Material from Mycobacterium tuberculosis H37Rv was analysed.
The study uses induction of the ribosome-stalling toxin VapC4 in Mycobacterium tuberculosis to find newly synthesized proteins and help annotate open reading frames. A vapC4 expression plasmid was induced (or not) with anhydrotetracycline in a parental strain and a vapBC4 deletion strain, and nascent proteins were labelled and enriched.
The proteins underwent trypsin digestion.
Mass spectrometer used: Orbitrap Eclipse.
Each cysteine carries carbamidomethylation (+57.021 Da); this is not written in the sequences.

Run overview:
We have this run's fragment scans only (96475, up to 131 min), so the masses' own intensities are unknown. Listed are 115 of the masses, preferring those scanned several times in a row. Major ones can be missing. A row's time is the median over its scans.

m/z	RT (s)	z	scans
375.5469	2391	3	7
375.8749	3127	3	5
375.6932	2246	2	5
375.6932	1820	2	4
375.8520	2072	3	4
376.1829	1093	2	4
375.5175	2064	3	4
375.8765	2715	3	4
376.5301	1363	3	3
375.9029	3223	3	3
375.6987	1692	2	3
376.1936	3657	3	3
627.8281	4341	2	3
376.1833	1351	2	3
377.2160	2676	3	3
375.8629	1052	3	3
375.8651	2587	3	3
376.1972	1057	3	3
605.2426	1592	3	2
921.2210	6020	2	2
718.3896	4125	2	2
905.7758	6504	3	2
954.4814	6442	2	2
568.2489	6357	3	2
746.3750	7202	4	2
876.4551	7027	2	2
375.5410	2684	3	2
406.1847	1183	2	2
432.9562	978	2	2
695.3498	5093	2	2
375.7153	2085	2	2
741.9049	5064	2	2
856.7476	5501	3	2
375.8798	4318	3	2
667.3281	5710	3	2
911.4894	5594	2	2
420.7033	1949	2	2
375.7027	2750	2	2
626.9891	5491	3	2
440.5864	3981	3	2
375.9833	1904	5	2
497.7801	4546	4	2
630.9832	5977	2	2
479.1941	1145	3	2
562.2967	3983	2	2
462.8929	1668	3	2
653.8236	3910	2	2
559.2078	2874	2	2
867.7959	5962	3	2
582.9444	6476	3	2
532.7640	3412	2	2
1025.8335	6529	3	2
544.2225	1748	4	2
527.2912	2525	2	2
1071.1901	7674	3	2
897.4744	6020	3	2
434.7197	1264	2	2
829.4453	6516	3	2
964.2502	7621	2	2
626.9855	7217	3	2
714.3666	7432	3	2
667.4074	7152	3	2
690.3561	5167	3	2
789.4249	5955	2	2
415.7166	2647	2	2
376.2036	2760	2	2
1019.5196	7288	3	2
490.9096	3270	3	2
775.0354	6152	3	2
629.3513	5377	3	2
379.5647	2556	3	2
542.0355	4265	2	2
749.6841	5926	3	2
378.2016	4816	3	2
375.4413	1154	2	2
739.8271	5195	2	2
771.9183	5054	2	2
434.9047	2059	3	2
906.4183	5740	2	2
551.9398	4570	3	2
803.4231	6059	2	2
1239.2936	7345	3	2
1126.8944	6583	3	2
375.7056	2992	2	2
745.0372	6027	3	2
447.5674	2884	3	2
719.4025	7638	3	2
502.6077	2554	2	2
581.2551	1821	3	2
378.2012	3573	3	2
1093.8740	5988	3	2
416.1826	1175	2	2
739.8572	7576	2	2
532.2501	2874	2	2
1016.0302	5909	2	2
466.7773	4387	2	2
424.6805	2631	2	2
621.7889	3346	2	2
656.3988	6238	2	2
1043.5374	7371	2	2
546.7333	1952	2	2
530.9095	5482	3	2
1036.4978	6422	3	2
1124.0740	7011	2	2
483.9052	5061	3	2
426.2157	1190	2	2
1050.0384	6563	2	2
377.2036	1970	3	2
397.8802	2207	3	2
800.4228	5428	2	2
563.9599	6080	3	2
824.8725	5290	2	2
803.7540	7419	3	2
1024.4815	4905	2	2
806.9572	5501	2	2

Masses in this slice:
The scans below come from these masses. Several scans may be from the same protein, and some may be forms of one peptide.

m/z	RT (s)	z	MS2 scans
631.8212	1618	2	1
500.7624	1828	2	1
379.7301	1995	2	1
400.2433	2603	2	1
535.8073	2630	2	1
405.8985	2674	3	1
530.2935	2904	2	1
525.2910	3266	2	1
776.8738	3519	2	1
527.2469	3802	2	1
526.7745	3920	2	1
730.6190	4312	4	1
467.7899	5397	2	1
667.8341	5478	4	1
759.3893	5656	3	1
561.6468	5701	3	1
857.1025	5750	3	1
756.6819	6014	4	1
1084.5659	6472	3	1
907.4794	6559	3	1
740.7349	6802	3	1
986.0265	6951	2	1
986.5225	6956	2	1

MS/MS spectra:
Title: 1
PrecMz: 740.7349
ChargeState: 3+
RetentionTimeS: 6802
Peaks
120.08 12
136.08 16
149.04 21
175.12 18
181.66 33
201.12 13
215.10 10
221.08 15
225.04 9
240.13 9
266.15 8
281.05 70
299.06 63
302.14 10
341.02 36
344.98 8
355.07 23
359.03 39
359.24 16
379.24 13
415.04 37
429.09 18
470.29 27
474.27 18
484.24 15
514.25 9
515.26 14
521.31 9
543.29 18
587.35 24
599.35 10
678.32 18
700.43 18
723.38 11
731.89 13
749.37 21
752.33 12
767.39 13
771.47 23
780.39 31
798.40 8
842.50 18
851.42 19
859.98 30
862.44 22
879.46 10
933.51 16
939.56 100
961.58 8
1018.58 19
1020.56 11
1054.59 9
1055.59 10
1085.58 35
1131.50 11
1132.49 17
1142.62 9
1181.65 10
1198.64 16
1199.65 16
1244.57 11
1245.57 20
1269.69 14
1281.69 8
Best hit: VDSLSPPALAAGSDPAALLDALR [99%]
Matched peaks: 175.12 (y1) | 359.24 (y3) | 474.27 (y4) | 587.35 (y5) | 700.43 (y6) | 771.47 (y7) | 842.50 (y8) | 939.56 (y9) | 470.29 (y9^2) | 1054.59 (y10) | 1198.64 (y12) | 1269.69 (y13) | 859.98 (y18^2) | 215.10 (b2) | 302.14 (b3) | 767.39 (b8) | 484.24 (b5-H2O) | 933.51 (b10-H2O) | 240.13 (internal PAA) | 266.15 (internal PPA) | 379.24 (internal PPAL) | 521.31 (internal PPALAA) | 1055.59 (y10 isotope) | 1199.65 (y12 isotope)

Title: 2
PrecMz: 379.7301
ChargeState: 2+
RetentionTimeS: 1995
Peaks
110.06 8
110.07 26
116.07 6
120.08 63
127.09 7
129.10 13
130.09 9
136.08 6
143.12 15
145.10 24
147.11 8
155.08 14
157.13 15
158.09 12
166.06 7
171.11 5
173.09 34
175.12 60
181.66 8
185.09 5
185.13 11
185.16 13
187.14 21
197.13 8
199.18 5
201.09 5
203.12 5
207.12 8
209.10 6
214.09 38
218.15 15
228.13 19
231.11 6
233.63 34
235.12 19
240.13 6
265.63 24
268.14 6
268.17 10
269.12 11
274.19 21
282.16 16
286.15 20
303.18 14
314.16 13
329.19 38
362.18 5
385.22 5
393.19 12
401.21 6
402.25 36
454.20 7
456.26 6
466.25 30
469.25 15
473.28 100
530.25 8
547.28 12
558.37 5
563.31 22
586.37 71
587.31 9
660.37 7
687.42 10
Best hit: ATLAVQR [99%]
Matched peaks: 175.12 (y1) | 303.18 (y2) | 402.25 (y3) | 473.28 (y4) | 586.37 (y5) | 687.42 (y6) | 173.09 (b2) | 158.09 (y1-NH3) | 286.15 (y2-NH3) | 385.22 (y3-NH3) | 456.26 (y4-NH3) | 155.08 (b2-H2O) | 268.17 (b3-H2O) | 145.10 (a2)

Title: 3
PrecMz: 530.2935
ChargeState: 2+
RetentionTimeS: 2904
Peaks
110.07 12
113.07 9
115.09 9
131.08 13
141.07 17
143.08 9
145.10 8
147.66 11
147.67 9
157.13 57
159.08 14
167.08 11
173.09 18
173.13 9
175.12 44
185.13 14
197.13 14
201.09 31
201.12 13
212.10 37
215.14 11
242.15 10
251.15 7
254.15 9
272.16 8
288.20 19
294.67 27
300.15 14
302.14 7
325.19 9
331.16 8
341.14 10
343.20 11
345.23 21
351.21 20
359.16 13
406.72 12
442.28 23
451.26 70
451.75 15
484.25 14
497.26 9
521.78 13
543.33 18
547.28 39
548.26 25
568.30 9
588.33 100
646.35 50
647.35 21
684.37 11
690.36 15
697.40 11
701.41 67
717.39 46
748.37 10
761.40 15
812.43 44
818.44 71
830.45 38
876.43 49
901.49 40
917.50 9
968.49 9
Best hit: AAVTAVSDAVR [99%]
Matched peaks: 175.12 (y1) | 345.23 (y3) | 547.28 (y5) | 646.35 (y6) | 717.39 (y7) | 818.44 (y8) | 917.50 (y9) | 143.08 (b2) | 242.15 (b3) | 343.20 (b4) | 325.19 (b4-H2O) | 115.09 (a2) | 521.78 (prec-NH3^2) | 302.14 (internal VSD)
Likely co-fragmented peptide: GTAELHYLR, 2+, precursor 530.28. Ions: 159.08 (b2) | 288.20 (y2) | 359.16 (b4) | 588.33 (y4) | 701.41 (y5) | 830.45 (y6) | 901.49 (y7)

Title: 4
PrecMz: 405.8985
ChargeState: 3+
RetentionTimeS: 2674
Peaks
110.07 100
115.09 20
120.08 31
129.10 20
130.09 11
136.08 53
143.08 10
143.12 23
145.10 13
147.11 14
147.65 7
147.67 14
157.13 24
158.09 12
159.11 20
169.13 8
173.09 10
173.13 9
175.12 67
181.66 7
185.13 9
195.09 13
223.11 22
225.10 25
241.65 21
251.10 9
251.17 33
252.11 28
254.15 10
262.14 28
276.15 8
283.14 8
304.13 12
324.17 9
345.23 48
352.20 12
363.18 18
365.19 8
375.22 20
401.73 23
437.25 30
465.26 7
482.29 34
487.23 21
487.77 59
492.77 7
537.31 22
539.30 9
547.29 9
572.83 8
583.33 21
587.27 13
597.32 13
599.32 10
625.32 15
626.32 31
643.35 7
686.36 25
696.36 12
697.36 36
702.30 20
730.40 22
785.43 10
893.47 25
Best hit: AAVTAVSDAVRR [99%]
Matched peaks: 175.12 (y1) | 251.17 (y4^2) | 352.20 (y6^2) | 401.73 (y7^2) | 437.25 (y8^2) | 487.77 (y9^2) | 537.31 (y10^2) | 572.83 (y11^2) | 143.08 (b2) | 158.09 (y1-NH3) | 686.36 (y6-NH3) | 785.43 (y7-NH3) | 115.09 (a2)
Likely co-fragmented peptide: HSVYFTHGIR, 3+, precursor 406.21. Ions: 225.10 (b2) | 324.17 (b3) | 345.23 (y3) | 482.29 (y4) | 487.23 (b4) | 583.33 (y5) | 730.40 (y6) | 893.47 (y7)

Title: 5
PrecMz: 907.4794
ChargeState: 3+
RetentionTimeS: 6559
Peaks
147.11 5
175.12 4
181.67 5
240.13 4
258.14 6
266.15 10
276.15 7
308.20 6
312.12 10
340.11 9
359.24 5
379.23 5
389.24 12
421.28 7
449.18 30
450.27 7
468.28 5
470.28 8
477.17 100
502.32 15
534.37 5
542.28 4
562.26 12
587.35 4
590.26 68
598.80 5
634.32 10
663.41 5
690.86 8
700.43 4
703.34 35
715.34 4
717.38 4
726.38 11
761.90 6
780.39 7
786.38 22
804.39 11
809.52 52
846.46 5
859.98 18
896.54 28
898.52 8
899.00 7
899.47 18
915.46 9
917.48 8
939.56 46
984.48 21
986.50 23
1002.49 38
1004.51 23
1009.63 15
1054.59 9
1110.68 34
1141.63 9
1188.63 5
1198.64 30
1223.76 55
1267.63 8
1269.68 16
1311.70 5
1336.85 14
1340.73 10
Compared with scan 1, the neutral mass is about 500.23 Da heavier. Recurring here: that scan's y5, y6, y9, y9^2, y10, y12, y13 and y18^2. Moved by the same mass: scan 1's b2 to 715.34 (b7 here), b8 to 1267.63 (b13 here).
Best hit: AADSRVDSLSPPALAAGSDPAALLDALR [99%]
Matched peaks: 175.12 (y1) | 359.24 (y3) | 587.35 (y5) | 700.43 (y6) | 939.56 (y9) | 470.28 (y9^2) | 1054.59 (y10) | 1141.63 (y11) | 1198.64 (y12) | 1269.68 (y13) | 1340.73 (y14) | 859.98 (y18^2) | 715.34 (b7) | 915.46 (b9) | 1002.49 (b10) | 598.80 (b12^2) | 1267.63 (b13) | 634.32 (b13^2) | 690.86 (b14^2) | 726.38 (b15^2) | 761.90 (b16^2) | 984.48 (b10-H2O) | 717.38 (b15-H2O^2) | 240.13 (internal PAA) | 266.15 (internal PPA) | 379.23 (internal PPAL) | 450.27 (internal PPALA)

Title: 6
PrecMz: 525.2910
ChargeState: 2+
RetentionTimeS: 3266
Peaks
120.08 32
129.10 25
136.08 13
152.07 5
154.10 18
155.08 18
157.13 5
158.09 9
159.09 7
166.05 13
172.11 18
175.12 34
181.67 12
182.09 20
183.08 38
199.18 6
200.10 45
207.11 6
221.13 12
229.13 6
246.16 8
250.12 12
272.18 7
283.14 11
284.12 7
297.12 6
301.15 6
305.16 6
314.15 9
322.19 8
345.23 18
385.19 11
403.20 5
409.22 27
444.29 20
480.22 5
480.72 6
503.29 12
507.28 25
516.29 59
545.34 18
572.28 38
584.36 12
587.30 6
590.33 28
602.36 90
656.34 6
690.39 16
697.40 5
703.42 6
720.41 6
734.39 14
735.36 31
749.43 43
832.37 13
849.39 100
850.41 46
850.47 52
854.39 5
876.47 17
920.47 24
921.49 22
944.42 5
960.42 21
Best hit: QATFGTVVAR [99%]
Matched peaks: 175.12 (y1) | 246.16 (y2) | 345.23 (y3) | 444.29 (y4) | 545.34 (y5) | 602.36 (y6) | 749.43 (y7) | 200.10 (b2) | 301.15 (b3) | 158.09 (y1-NH3) | 229.13 (y2-NH3) | 584.36 (y6-H2O) | 182.09 (b2-H2O) | 183.08 (b2-NH3) | 283.14 (b3-H2O) | 284.12 (b3-NH3) | 172.11 (a2) | 516.29 (prec-H2O^2) | 120.08 (imm. F)
Likely co-fragmented peptide: AQNYYSFR, 2+, precursor 524.75. Ions: 314.15 (b3) | 322.19 (y2) | 409.22 (y3) | 572.28 (y4) | 849.39 (y6)

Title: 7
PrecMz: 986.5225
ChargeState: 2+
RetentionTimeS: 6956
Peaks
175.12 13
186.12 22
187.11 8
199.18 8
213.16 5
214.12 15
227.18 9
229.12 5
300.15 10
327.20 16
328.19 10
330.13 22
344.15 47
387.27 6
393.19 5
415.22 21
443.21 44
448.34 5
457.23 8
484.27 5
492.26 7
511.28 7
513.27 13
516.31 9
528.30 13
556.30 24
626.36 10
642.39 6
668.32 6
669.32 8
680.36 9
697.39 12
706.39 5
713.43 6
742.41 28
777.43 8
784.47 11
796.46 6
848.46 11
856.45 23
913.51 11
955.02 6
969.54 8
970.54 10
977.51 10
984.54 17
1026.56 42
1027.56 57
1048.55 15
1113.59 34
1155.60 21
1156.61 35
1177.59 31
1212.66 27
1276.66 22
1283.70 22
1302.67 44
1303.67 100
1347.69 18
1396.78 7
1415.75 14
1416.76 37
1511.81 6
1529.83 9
Best hit: LDDVLIFEGLNPEELVR at M+1 [80%]; or anything else [20%]
Matched peaks: 175.12 (y1) | 387.27 (y3) | 516.31 (y4) | 742.41 (y6) | 856.45 (y7) | 969.54 (y8) | 1026.56 (y9) | 1155.60 (y10) | 1302.67 (y11) | 1415.75 (y12) | 229.12 (b2) | 344.15 (b3) | 443.21 (b4) | 556.30 (b5) | 1511.81 (y13-NH3) | 415.22 (a4) | 528.30 (a5) | 977.51 (prec-NH3^2) | 300.15 (internal EGL) | 328.19 (internal DVL) | 330.13 (internal DDV) | 970.54 (y8 isotope) | 1027.56 (y9 isotope) | 1156.61 (y10 isotope) | 1303.67 (y11 isotope) | 1416.76 (y12 isotope)

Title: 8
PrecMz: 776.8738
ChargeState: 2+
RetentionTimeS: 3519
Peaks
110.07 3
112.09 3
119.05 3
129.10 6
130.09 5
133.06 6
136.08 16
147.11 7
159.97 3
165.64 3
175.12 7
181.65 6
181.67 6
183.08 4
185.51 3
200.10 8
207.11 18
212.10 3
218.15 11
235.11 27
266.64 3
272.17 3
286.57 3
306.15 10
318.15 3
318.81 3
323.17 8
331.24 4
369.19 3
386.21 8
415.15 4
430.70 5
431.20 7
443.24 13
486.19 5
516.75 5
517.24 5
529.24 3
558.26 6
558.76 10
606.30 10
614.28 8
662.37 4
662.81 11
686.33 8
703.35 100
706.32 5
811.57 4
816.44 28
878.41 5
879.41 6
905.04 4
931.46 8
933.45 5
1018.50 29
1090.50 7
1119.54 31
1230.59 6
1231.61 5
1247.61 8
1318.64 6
Best hit: YAAQTSDIPYGPGGR [99%]
Matched peaks: 175.12 (y1) | 386.21 (y4) | 443.24 (y5) | 606.30 (y6) | 703.35 (y7) | 816.44 (y8) | 931.46 (y9) | 1018.50 (y10) | 1119.54 (y11) | 1247.61 (y12) | 1318.64 (y13) | 235.11 (b2) | 306.15 (b3) | 369.19 (y4-NH3) | 686.33 (y7-NH3) | 517.24 (b5-H2O) | 207.11 (a2) | 200.10 (internal AQ) | 212.10 (internal GPG) | 318.15 (internal PYG) | 529.24 (internal PYGPGG) | 112.09 (imm. R-NH3) | 136.08 (imm. Y)

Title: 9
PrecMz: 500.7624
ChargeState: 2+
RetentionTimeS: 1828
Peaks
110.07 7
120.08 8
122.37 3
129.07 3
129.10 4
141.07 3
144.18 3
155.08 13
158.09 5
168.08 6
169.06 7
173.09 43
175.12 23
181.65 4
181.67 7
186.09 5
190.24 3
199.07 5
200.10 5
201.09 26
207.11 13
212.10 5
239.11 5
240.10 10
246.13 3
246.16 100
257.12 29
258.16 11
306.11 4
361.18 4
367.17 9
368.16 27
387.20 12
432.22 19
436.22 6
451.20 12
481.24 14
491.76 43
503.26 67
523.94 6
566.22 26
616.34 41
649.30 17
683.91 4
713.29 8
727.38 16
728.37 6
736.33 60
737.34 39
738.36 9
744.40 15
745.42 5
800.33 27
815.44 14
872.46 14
Best hit: QGAQLAADAR [99%]
Matched peaks: 175.12 (y1) | 246.16 (y2) | 361.18 (y3) | 432.22 (y4) | 503.26 (y5) | 616.34 (y6) | 744.40 (y7) | 815.44 (y8) | 872.46 (y9) | 186.09 (b2) | 257.12 (b3) | 727.38 (y7-NH3) | 168.08 (b2-H2O) | 169.06 (b2-NH3) | 239.11 (b3-H2O) | 240.10 (b3-NH3) | 367.17 (b4-H2O) | 368.16 (b4-NH3) | 481.24 (b5-NH3) | 158.09 (a2) | 491.76 (prec-H2O^2) | 129.07 (internal GA) | 200.10 (internal AQ)
Likely co-fragmented peptide: AESFDEM[Oxidation]R, 2+, precursor 500.71. Ions: 201.09 (b2) | 451.20 (y3) | 566.22 (y4) | 713.29 (y5) | 800.33 (y6)

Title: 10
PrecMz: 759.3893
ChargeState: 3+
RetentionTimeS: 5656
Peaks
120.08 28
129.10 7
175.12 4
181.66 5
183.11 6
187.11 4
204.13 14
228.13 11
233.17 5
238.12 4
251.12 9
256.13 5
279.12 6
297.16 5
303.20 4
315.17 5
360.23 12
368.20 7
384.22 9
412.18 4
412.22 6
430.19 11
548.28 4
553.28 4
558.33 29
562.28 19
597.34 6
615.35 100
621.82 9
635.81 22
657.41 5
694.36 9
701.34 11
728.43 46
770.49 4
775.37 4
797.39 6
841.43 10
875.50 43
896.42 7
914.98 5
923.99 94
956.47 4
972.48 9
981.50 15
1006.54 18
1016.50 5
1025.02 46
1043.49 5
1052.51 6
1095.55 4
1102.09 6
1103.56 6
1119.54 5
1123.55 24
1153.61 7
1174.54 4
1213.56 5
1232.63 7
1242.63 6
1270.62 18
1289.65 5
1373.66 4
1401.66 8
Best hit: AGVSDPNRPTGAFMFLGPTGVGK [99%]
Matched peaks: 204.13 (y2) | 303.20 (y3) | 360.23 (y4) | 558.33 (y6) | 615.35 (y7) | 728.43 (y8) | 875.50 (y9) | 1006.54 (y10) | 1153.61 (y11) | 923.99 (y18^2) | 981.50 (y19^2) | 1025.02 (y20^2) | 228.13 (b3) | 315.17 (b4) | 430.19 (b5) | 797.39 (b8) | 1052.51 (b11) | 1123.55 (b12) | 562.28 (b12^2) | 1270.62 (b13) | 635.81 (b13^2) | 1401.66 (b14) | 701.34 (b14^2) | 129.10 (y1-H2O) | 187.11 (y2-NH3) | 597.34 (y7-H2O) | 914.98 (y18-H2O^2) | 1016.50 (y20-NH3^2) | 297.16 (b4-H2O) | 553.28 (b12-H2O^2) | 1095.55 (a12) | 1242.63 (a13) | 1373.66 (a14) | 238.12 (internal PTG-H2O) | 251.12 (internal FM-CO) | 256.13 (internal PTG) | 279.12 (internal FM) | 368.20 (internal PNR) | 412.22 (internal PTGVG) | 120.08 (imm. F)

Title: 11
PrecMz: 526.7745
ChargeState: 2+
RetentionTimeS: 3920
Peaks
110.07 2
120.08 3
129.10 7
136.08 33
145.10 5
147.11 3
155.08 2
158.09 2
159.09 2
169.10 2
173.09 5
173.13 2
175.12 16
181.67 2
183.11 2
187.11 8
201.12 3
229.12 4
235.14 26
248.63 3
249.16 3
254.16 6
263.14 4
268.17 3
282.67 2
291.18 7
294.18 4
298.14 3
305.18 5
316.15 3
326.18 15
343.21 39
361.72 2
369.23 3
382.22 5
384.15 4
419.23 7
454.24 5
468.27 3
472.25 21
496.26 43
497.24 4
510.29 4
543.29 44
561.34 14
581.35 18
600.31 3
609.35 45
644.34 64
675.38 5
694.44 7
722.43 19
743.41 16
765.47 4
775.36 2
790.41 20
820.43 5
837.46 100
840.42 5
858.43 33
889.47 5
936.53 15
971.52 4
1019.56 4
Best hit: YVDNPGLFK [99%]
Matched peaks: 147.11 (y1) | 294.18 (y2) | 561.34 (y5) | 675.38 (y6) | 790.41 (y7) | 889.47 (y8) | 263.14 (b2) | 129.10 (y1-H2O) | 235.14 (a2) | 120.08 (imm. F) | 136.08 (imm. Y)
Likely co-fragmented peptide: RPQNLLDVTAEPAR, 3+, precursor 527.29. Ions: 175.12 (y1) | 254.16 (b2) | 343.21 (y3) | 382.22 (b3) | 472.25 (y4) | 496.26 (b4) | 543.29 (y5) | 609.35 (b5) | 644.34 (y6) | 722.43 (b6) | 743.41 (y7) | 837.46 (b7) | 858.43 (y8) | 936.53 (b8) | 971.52 (y9)

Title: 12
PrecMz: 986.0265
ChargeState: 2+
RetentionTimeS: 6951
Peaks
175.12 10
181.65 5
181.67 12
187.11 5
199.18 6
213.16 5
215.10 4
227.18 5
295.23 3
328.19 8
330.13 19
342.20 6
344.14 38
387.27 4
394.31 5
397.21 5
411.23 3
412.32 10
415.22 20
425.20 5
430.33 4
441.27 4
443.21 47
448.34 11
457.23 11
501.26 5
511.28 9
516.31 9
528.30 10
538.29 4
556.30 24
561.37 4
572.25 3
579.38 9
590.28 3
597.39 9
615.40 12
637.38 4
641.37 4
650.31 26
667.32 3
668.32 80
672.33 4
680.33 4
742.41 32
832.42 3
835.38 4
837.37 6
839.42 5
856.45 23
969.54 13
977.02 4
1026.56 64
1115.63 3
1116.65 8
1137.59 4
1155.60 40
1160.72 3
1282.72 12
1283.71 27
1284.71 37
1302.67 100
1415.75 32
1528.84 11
Best hit: LDDVLIFEGLNPEELVR [99%]
Matched peaks: 175.12 (y1) | 387.27 (y3) | 516.31 (y4) | 742.41 (y6) | 856.45 (y7) | 969.54 (y8) | 1026.56 (y9) | 1155.60 (y10) | 1302.67 (y11) | 1415.75 (y12) | 1528.84 (y13) | 344.14 (b3) | 443.21 (b4) | 556.30 (b5) | 839.42 (y7-NH3) | 1137.59 (y10-H2O) | 425.20 (b4-H2O) | 538.29 (b5-H2O) | 415.22 (a4) | 528.30 (a5) | 977.02 (prec-H2O^2) | 187.11 (internal DV-CO) | 199.18 (internal LI-CO) | 213.16 (internal VL) | 215.10 (internal DV) | 227.18 (internal LI) | 328.19 (internal DVL) | 330.13 (internal DDV) | 342.20 (internal ELV) | 441.27 (internal DVLI)

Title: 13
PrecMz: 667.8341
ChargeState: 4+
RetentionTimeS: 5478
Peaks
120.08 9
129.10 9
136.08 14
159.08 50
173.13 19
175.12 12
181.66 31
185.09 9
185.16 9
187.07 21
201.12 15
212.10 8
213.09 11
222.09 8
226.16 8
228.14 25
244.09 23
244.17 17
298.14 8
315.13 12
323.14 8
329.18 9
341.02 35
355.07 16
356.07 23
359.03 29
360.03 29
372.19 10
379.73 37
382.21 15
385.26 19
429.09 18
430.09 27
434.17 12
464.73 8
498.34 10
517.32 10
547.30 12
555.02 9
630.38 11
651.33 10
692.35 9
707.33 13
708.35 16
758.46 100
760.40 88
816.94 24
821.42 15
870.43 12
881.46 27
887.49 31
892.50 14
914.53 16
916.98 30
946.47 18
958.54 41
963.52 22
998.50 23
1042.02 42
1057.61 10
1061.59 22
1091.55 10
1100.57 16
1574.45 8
Best hit: DAGAATVSYAELPNAHHAFDLAATVR [99%]
Matched peaks: 175.12 (y1) | 892.50 (y8) | 963.52 (y9) | 1100.57 (y10) | 760.40 (y14^2) | 816.94 (y15^2) | 881.46 (y16^2) | 916.98 (y17^2) | 998.50 (y18^2) | 1042.02 (y19^2) | 1091.55 (y20^2) | 187.07 (b2) | 244.09 (b3) | 315.13 (b4) | 159.08 (a2) | 120.08 (imm. F) | 136.08 (imm. Y)
Likely co-fragmented peptide: VQTAITM[Oxidation]GQVAEPYLPLR, 3+, precursor 668.36. Ions: 228.14 (b2) | 329.18 (b3) | 385.26 (y3) | 758.46 (y6) | 946.47 (b9) | 958.54 (y8) | 1057.61 (y9)

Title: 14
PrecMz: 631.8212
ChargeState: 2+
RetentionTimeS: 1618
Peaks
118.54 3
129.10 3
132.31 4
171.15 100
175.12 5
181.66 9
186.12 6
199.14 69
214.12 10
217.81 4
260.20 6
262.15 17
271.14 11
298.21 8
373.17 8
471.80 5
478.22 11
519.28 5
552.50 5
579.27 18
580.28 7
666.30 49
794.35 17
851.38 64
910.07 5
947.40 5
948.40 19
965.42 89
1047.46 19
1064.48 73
Best hit: VVVNGQSTSESR [99%]
Matched peaks: 175.12 (y1) | 262.15 (y2) | 478.22 (y4) | 579.27 (y5) | 666.30 (y6) | 794.35 (y7) | 851.38 (y8) | 965.42 (y9) | 1064.48 (y10) | 199.14 (b2) | 298.21 (b3) | 373.17 (y3-H2O) | 947.40 (y9-H2O) | 948.40 (y9-NH3) | 1047.46 (y10-NH3) | 171.15 (a2) | 214.12 (internal VN) | 271.14 (internal VNG)

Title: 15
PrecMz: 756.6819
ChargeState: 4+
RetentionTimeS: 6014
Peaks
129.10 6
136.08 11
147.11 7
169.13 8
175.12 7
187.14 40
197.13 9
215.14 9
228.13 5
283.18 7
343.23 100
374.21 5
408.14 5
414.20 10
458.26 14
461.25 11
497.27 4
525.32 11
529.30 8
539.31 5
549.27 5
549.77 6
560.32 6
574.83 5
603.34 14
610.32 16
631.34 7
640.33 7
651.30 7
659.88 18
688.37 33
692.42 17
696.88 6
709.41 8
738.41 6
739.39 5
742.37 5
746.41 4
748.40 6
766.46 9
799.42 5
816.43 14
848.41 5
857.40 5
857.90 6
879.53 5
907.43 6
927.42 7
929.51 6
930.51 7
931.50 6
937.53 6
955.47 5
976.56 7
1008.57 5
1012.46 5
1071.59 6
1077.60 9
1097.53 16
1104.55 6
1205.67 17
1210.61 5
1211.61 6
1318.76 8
Best hit: TLPGKPVTLNADASQLVIGATGNIGPHLIR [90%]
Matched peaks: 175.12 (y1) | 692.42 (y6) | 976.56 (y9) | 1077.60 (y10) | 539.31 (y10^2) | 574.83 (y11^2) | 1205.67 (y12) | 603.34 (y12^2) | 1318.76 (y13) | 659.88 (y13^2) | 709.41 (y14^2) | 215.14 (b2) | 197.13 (b2-H2O) | 631.34 (b13-NH3^2) | 187.14 (a2) | 1008.57 (prec^3) | 283.18 (internal PGK) | 414.20 (internal LNAD)

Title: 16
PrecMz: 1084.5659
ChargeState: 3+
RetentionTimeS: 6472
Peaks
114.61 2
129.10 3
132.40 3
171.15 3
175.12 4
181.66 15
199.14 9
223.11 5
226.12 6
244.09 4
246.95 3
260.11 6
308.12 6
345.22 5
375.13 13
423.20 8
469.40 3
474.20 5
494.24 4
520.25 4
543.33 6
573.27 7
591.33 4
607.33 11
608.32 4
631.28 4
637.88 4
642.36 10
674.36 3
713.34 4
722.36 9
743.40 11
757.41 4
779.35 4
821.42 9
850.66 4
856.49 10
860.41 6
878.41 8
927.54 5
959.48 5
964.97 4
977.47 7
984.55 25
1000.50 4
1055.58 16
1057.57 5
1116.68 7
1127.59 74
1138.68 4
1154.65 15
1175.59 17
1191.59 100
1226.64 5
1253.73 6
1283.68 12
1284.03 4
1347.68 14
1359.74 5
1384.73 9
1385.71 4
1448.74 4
Best hit: SYGVQPDLVIGHSM[Oxidation]GEVAAAVVAGALTPAEGLR [90%]
Matched peaks: 175.12 (y1) | 345.22 (y3) | 642.36 (y6) | 743.40 (y7) | 856.49 (y8) | 927.54 (y9) | 984.55 (y10) | 1055.58 (y11) | 1154.65 (y12) | 1253.73 (y13) | 308.12 (b3) | 860.41 (b8) | 959.48 (b9) | 223.11 (a2)

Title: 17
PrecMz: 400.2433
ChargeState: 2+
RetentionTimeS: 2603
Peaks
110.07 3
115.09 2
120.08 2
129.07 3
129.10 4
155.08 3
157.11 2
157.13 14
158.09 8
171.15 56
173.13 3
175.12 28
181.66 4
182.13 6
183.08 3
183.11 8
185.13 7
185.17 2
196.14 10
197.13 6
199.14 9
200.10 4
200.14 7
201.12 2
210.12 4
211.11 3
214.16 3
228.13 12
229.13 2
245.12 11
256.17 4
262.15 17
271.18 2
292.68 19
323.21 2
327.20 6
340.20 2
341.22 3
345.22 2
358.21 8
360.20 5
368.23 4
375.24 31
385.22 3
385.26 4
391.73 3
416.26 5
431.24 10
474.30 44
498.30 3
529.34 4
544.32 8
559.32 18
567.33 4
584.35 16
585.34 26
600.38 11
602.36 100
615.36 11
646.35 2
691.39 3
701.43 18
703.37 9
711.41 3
Best hit: ALALAGGAR [45%]; or AQAIAGLR [30%]; or anything else [25%]
Matched peaks, taking the likeliest candidate: 175.12 (y1) | 360.20 (y4) | 431.24 (y5) | 544.32 (y6) | 615.36 (y7) | 185.13 (b2) | 256.17 (b3) | 157.11 (y1-H2O) | 158.09 (y1-NH3) | 229.13 (y2-NH3) | 711.41 (y8-NH3) | 157.13 (a2) | 391.73 (prec-NH3^2)
Likely co-fragmented peptide: VVQVLSR, 2+, precursor 400.75. Ions: 199.14 (b2) | 262.15 (y2) | 327.20 (b3) | 375.24 (y3) | 474.30 (y4) | 602.36 (y5) | 701.43 (y6)

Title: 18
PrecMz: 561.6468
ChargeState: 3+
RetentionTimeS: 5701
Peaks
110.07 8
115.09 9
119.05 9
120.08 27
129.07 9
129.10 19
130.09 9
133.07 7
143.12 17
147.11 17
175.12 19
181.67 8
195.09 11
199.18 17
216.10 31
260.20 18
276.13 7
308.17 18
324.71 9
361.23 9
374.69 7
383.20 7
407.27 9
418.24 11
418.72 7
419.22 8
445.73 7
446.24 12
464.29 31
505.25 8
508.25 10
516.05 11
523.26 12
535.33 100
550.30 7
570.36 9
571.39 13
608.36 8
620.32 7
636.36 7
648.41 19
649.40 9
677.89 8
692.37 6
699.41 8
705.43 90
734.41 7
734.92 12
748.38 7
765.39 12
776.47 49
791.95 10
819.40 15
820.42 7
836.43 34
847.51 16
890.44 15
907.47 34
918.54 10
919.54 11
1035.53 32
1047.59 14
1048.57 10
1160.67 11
Best hit: TNIGHLEAAAGIAGFIK [99%]
Matched peaks: 147.11 (y1) | 260.20 (y2) | 407.27 (y3) | 464.29 (y4) | 535.33 (y5) | 648.41 (y6) | 324.71 (y6^2) | 705.43 (y7) | 776.47 (y8) | 847.51 (y9) | 918.54 (y10) | 1047.59 (y11) | 1160.67 (y12) | 677.89 (y14^2) | 734.41 (y15^2) | 216.10 (b2) | 523.26 (b5) | 765.39 (b7) | 383.20 (b7^2) | 836.43 (b8) | 418.72 (b8^2) | 907.47 (b9) | 1035.53 (b11) | 129.10 (y1-H2O) | 130.09 (y1-NH3) | 505.25 (b5-H2O) | 374.69 (b7-NH3^2) | 819.40 (b8-NH3) | 890.44 (b9-NH3) | 445.73 (b9-NH3^2) | 129.07 (internal AG) | 195.09 (internal GH) | 276.13 (internal AGF) | 308.17 (internal IGH) | 110.07 (imm. H) | 120.08 (imm. F) | 919.54 (y10 isotope)

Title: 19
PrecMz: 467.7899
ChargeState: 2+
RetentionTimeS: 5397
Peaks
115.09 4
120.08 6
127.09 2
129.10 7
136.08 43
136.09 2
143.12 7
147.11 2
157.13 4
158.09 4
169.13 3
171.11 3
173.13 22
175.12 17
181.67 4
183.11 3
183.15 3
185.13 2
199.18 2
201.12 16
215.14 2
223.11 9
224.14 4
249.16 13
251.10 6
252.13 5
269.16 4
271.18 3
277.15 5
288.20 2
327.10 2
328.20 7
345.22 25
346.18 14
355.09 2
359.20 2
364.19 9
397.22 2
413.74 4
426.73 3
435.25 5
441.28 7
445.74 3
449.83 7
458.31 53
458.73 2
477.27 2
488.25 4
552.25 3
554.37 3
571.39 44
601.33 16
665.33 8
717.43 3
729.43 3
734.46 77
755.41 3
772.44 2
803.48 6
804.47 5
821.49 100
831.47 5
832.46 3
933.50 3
Best hit: ISYLLGLR [99%]
Matched peaks: 175.12 (y1) | 288.20 (y2) | 345.22 (y3) | 458.31 (y4) | 571.39 (y5) | 734.46 (y6) | 821.49 (y7) | 201.12 (b2) | 364.19 (b3) | 477.27 (b4) | 158.09 (y1-NH3) | 271.18 (y2-NH3) | 328.20 (y3-NH3) | 441.28 (y4-NH3) | 554.37 (y5-NH3) | 717.43 (y6-NH3) | 803.48 (y7-H2O) | 804.47 (y7-NH3) | 183.11 (b2-H2O) | 346.18 (b3-H2O) | 173.13 (a2) | 143.12 (internal LG-CO) | 171.11 (internal LG) | 223.11 (internal SY-CO) | 249.16 (internal YL-CO) | 251.10 (internal SY) | 277.15 (internal YL) | 136.08 (imm. Y)

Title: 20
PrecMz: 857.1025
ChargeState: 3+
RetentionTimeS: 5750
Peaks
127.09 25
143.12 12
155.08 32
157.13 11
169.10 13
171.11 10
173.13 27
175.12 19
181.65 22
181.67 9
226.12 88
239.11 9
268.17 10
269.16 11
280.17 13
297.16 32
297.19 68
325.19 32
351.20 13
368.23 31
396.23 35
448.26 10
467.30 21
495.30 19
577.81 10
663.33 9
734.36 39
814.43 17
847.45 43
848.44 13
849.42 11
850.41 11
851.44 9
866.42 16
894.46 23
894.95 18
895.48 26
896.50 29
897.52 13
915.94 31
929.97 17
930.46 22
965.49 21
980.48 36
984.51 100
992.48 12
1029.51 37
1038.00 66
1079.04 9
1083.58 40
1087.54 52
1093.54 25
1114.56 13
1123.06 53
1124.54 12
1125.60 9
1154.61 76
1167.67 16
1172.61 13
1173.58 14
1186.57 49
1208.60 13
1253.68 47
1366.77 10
Best hit: GPAVAVDTACSSSLVAVHLACQSLR [99%]
Matched peaks: 175.12 (y1) | 663.33 (y5) | 734.36 (y6) | 847.45 (y7) | 984.51 (y8) | 1083.58 (y9) | 1154.61 (y10) | 577.81 (y10^2) | 1253.68 (y11) | 1366.77 (y12) | 814.43 (y15^2) | 894.46 (y16^2) | 929.97 (y17^2) | 980.48 (y18^2) | 1038.00 (y19^2) | 1087.54 (y20^2) | 1123.06 (y21^2) | 1172.61 (y22^2) | 155.08 (b2) | 226.12 (b3) | 325.19 (b4) | 396.23 (b5) | 495.30 (b6) | 1029.51 (y19-NH3^2) | 1079.04 (y20-NH3^2) | 1114.56 (y21-NH3^2) | 127.09 (a2) | 297.19 (a4) | 368.23 (a5) | 467.30 (a6) | 143.12 (internal AV-CO) | 169.10 (internal PA) | 171.11 (internal AV) | 268.17 (internal PAV)

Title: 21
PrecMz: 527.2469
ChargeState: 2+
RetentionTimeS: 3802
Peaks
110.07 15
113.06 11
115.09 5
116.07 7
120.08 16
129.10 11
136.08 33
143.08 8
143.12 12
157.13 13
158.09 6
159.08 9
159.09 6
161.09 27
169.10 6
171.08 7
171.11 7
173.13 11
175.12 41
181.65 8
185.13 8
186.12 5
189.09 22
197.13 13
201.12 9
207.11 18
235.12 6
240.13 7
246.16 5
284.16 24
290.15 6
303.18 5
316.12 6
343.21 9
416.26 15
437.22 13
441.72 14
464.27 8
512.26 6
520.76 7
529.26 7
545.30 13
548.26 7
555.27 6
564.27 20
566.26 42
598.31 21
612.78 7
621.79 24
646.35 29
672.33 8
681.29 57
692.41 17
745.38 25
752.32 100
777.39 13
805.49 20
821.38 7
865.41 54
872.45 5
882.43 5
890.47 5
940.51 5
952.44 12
Best hit: TSLADEFDR [99%]
Matched peaks: 175.12 (y1) | 290.15 (y2) | 437.22 (y3) | 566.26 (y4) | 681.29 (y5) | 752.32 (y6) | 865.41 (y7) | 952.44 (y8) | 189.09 (b2) | 158.09 (y1-NH3) | 171.08 (b2-H2O) | 284.16 (b3-H2O) | 161.09 (a2) | 157.13 (internal LA-CO) | 173.13 (internal SL-CO) | 185.13 (internal LA) | 201.12 (internal SL) | 316.12 (internal ADE) | 120.08 (imm. F)
Likely co-fragmented peptide: VAGKPAPALMTEAVAR, 3+, precursor 527.96. Ions: 171.11 (b2) | 246.16 (y2) | 416.26 (y4) | 545.30 (y5) | 646.35 (y6) | 692.41 (b8) | 777.39 (y7) | 805.49 (b9)

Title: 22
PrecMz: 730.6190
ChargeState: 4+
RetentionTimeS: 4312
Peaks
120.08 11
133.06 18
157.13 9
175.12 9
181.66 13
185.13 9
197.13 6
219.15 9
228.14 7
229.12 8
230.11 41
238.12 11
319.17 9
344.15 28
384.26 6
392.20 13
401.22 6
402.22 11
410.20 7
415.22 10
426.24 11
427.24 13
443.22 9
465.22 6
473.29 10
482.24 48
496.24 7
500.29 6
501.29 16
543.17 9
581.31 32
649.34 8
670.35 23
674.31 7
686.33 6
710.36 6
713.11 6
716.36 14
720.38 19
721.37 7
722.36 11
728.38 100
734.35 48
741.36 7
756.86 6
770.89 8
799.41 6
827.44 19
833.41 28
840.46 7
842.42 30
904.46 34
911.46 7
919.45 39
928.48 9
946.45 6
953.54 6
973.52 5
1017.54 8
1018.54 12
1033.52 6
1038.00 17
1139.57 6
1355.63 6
Best hit: ALAAGQHAPGVVSHQDGSPGPGTVFVYSGR [90%]
Matched peaks: 175.12 (y1) | 319.17 (y3) | 482.24 (y4) | 581.31 (y5) | 728.38 (y6) | 827.44 (y7) | 928.48 (y8) | 1139.57 (y11) | 185.13 (b2) | 649.34 (b7) | 720.38 (b8) | 973.52 (b11) | 842.42 (b18^2) | 919.45 (b20^2) | 710.36 (y6-H2O) | 911.46 (y8-NH3) | 799.41 (b9-H2O) | 833.41 (b18-H2O^2) | 1038.00 (b23-H2O^2) | 157.13 (a2) | 410.20 (internal FVY) | 120.08 (imm. F)

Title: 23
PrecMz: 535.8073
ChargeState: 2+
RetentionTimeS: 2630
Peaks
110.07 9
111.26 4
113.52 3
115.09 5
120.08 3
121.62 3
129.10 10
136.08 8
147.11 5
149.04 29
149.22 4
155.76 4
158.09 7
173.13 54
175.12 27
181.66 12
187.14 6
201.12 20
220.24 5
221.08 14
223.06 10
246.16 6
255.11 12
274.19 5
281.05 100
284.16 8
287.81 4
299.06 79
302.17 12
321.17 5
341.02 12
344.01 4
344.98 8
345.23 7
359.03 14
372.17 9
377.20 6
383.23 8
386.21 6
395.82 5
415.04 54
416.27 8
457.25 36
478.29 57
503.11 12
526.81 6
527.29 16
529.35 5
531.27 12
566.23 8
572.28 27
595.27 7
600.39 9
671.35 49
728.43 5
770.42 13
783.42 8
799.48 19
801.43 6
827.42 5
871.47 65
Best hit: DRAQAIAGLR [99%]
Matched peaks: 175.12 (y1) | 345.23 (y3) | 416.27 (y4) | 529.35 (y5) | 600.39 (y6) | 728.43 (y7) | 799.48 (y8) | 478.29 (y9^2) | 783.42 (b8) | 158.09 (y1-NH3) | 255.11 (b2-NH3) | 526.81 (prec-H2O^2) | 527.29 (prec-NH3^2)

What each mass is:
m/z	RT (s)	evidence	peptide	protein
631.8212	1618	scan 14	VVVNGQSTSESR	ppsB
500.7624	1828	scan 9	QGAQLAADAR	lipQ
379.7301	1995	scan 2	ATLAVQR	ppsB
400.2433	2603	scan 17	ALALAGGAR (only a guess)	-
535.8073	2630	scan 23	DRAQAIAGLR	ppsB
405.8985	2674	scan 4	AAVTAVSDAVRR	clpB
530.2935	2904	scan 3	AAVTAVSDAVR	clpB
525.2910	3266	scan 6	QATFGTVVAR	ppsB
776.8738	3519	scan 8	YAAQTSDIPYGPGGR	lipQ
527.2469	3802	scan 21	TSLADEFDR	ppsB
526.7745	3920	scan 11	YVDNPGLFK	lipQ
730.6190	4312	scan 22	ALAAGQHAPGVVSHQDGSPGPGTVFVYSGR	ppsB
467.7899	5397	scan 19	ISYLLGLR	ppsB
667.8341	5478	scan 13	DAGAATVSYAELPNAHHAFDLAATVR	lipQ
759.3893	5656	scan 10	AGVSDPNRPTGAFMFLGPTGVGK	clpB
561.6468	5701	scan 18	TNIGHLEAAAGIAGFIK	ppsB
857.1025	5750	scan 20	GPAVAVDTACSSSLVAVHLACQSLR	ppsB
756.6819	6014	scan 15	TLPGKPVTLNADASQLVIGATGNIGPHLIR	ppsB
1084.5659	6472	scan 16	SYGVQPDLVIGHSM[Oxidation]GEVAAAVVAGALTPAEGLR	ppsB
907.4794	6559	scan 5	AADSRVDSLSPPALAAGSDPAALLDALR	ppsB
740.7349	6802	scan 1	VDSLSPPALAAGSDPAALLDALR	ppsB
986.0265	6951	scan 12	LDDVLIFEGLNPEELVR	clpB
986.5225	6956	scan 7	LDDVLIFEGLNPEELVR at M+1 (uncertain)	clpB, if the peptide is right

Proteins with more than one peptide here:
- Scans 1, 2, 5, 6, 14, 15, 16, 18, 19, 20, 21, 22 and 23: 13 peptides of Phenolphthiocerol/phthiocerol polyketide synthase subunit B (ppsB, P9WQE5). These scans cover residues 18-26, 188-220, 373-396, 518-567, 637-669, 926-937, 979-1006 and 1140-1169 of its 1538 residues.
- Scans 3, 4, 10 and 12: 4 peptides of Chaperone protein ClpB (clpB, P9WPD1). These scans cover residues 577-588, 591-613 and 747-763 of its 848 residues. Scan 7 may belong here too.
- Scans 8, 9, 11 and 13: 4 peptides of Esterase LipQ (lipQ, I6Y9F7). These scans cover residues 20-29, 136-150, 313-321 and 361-386 of its 421 residues.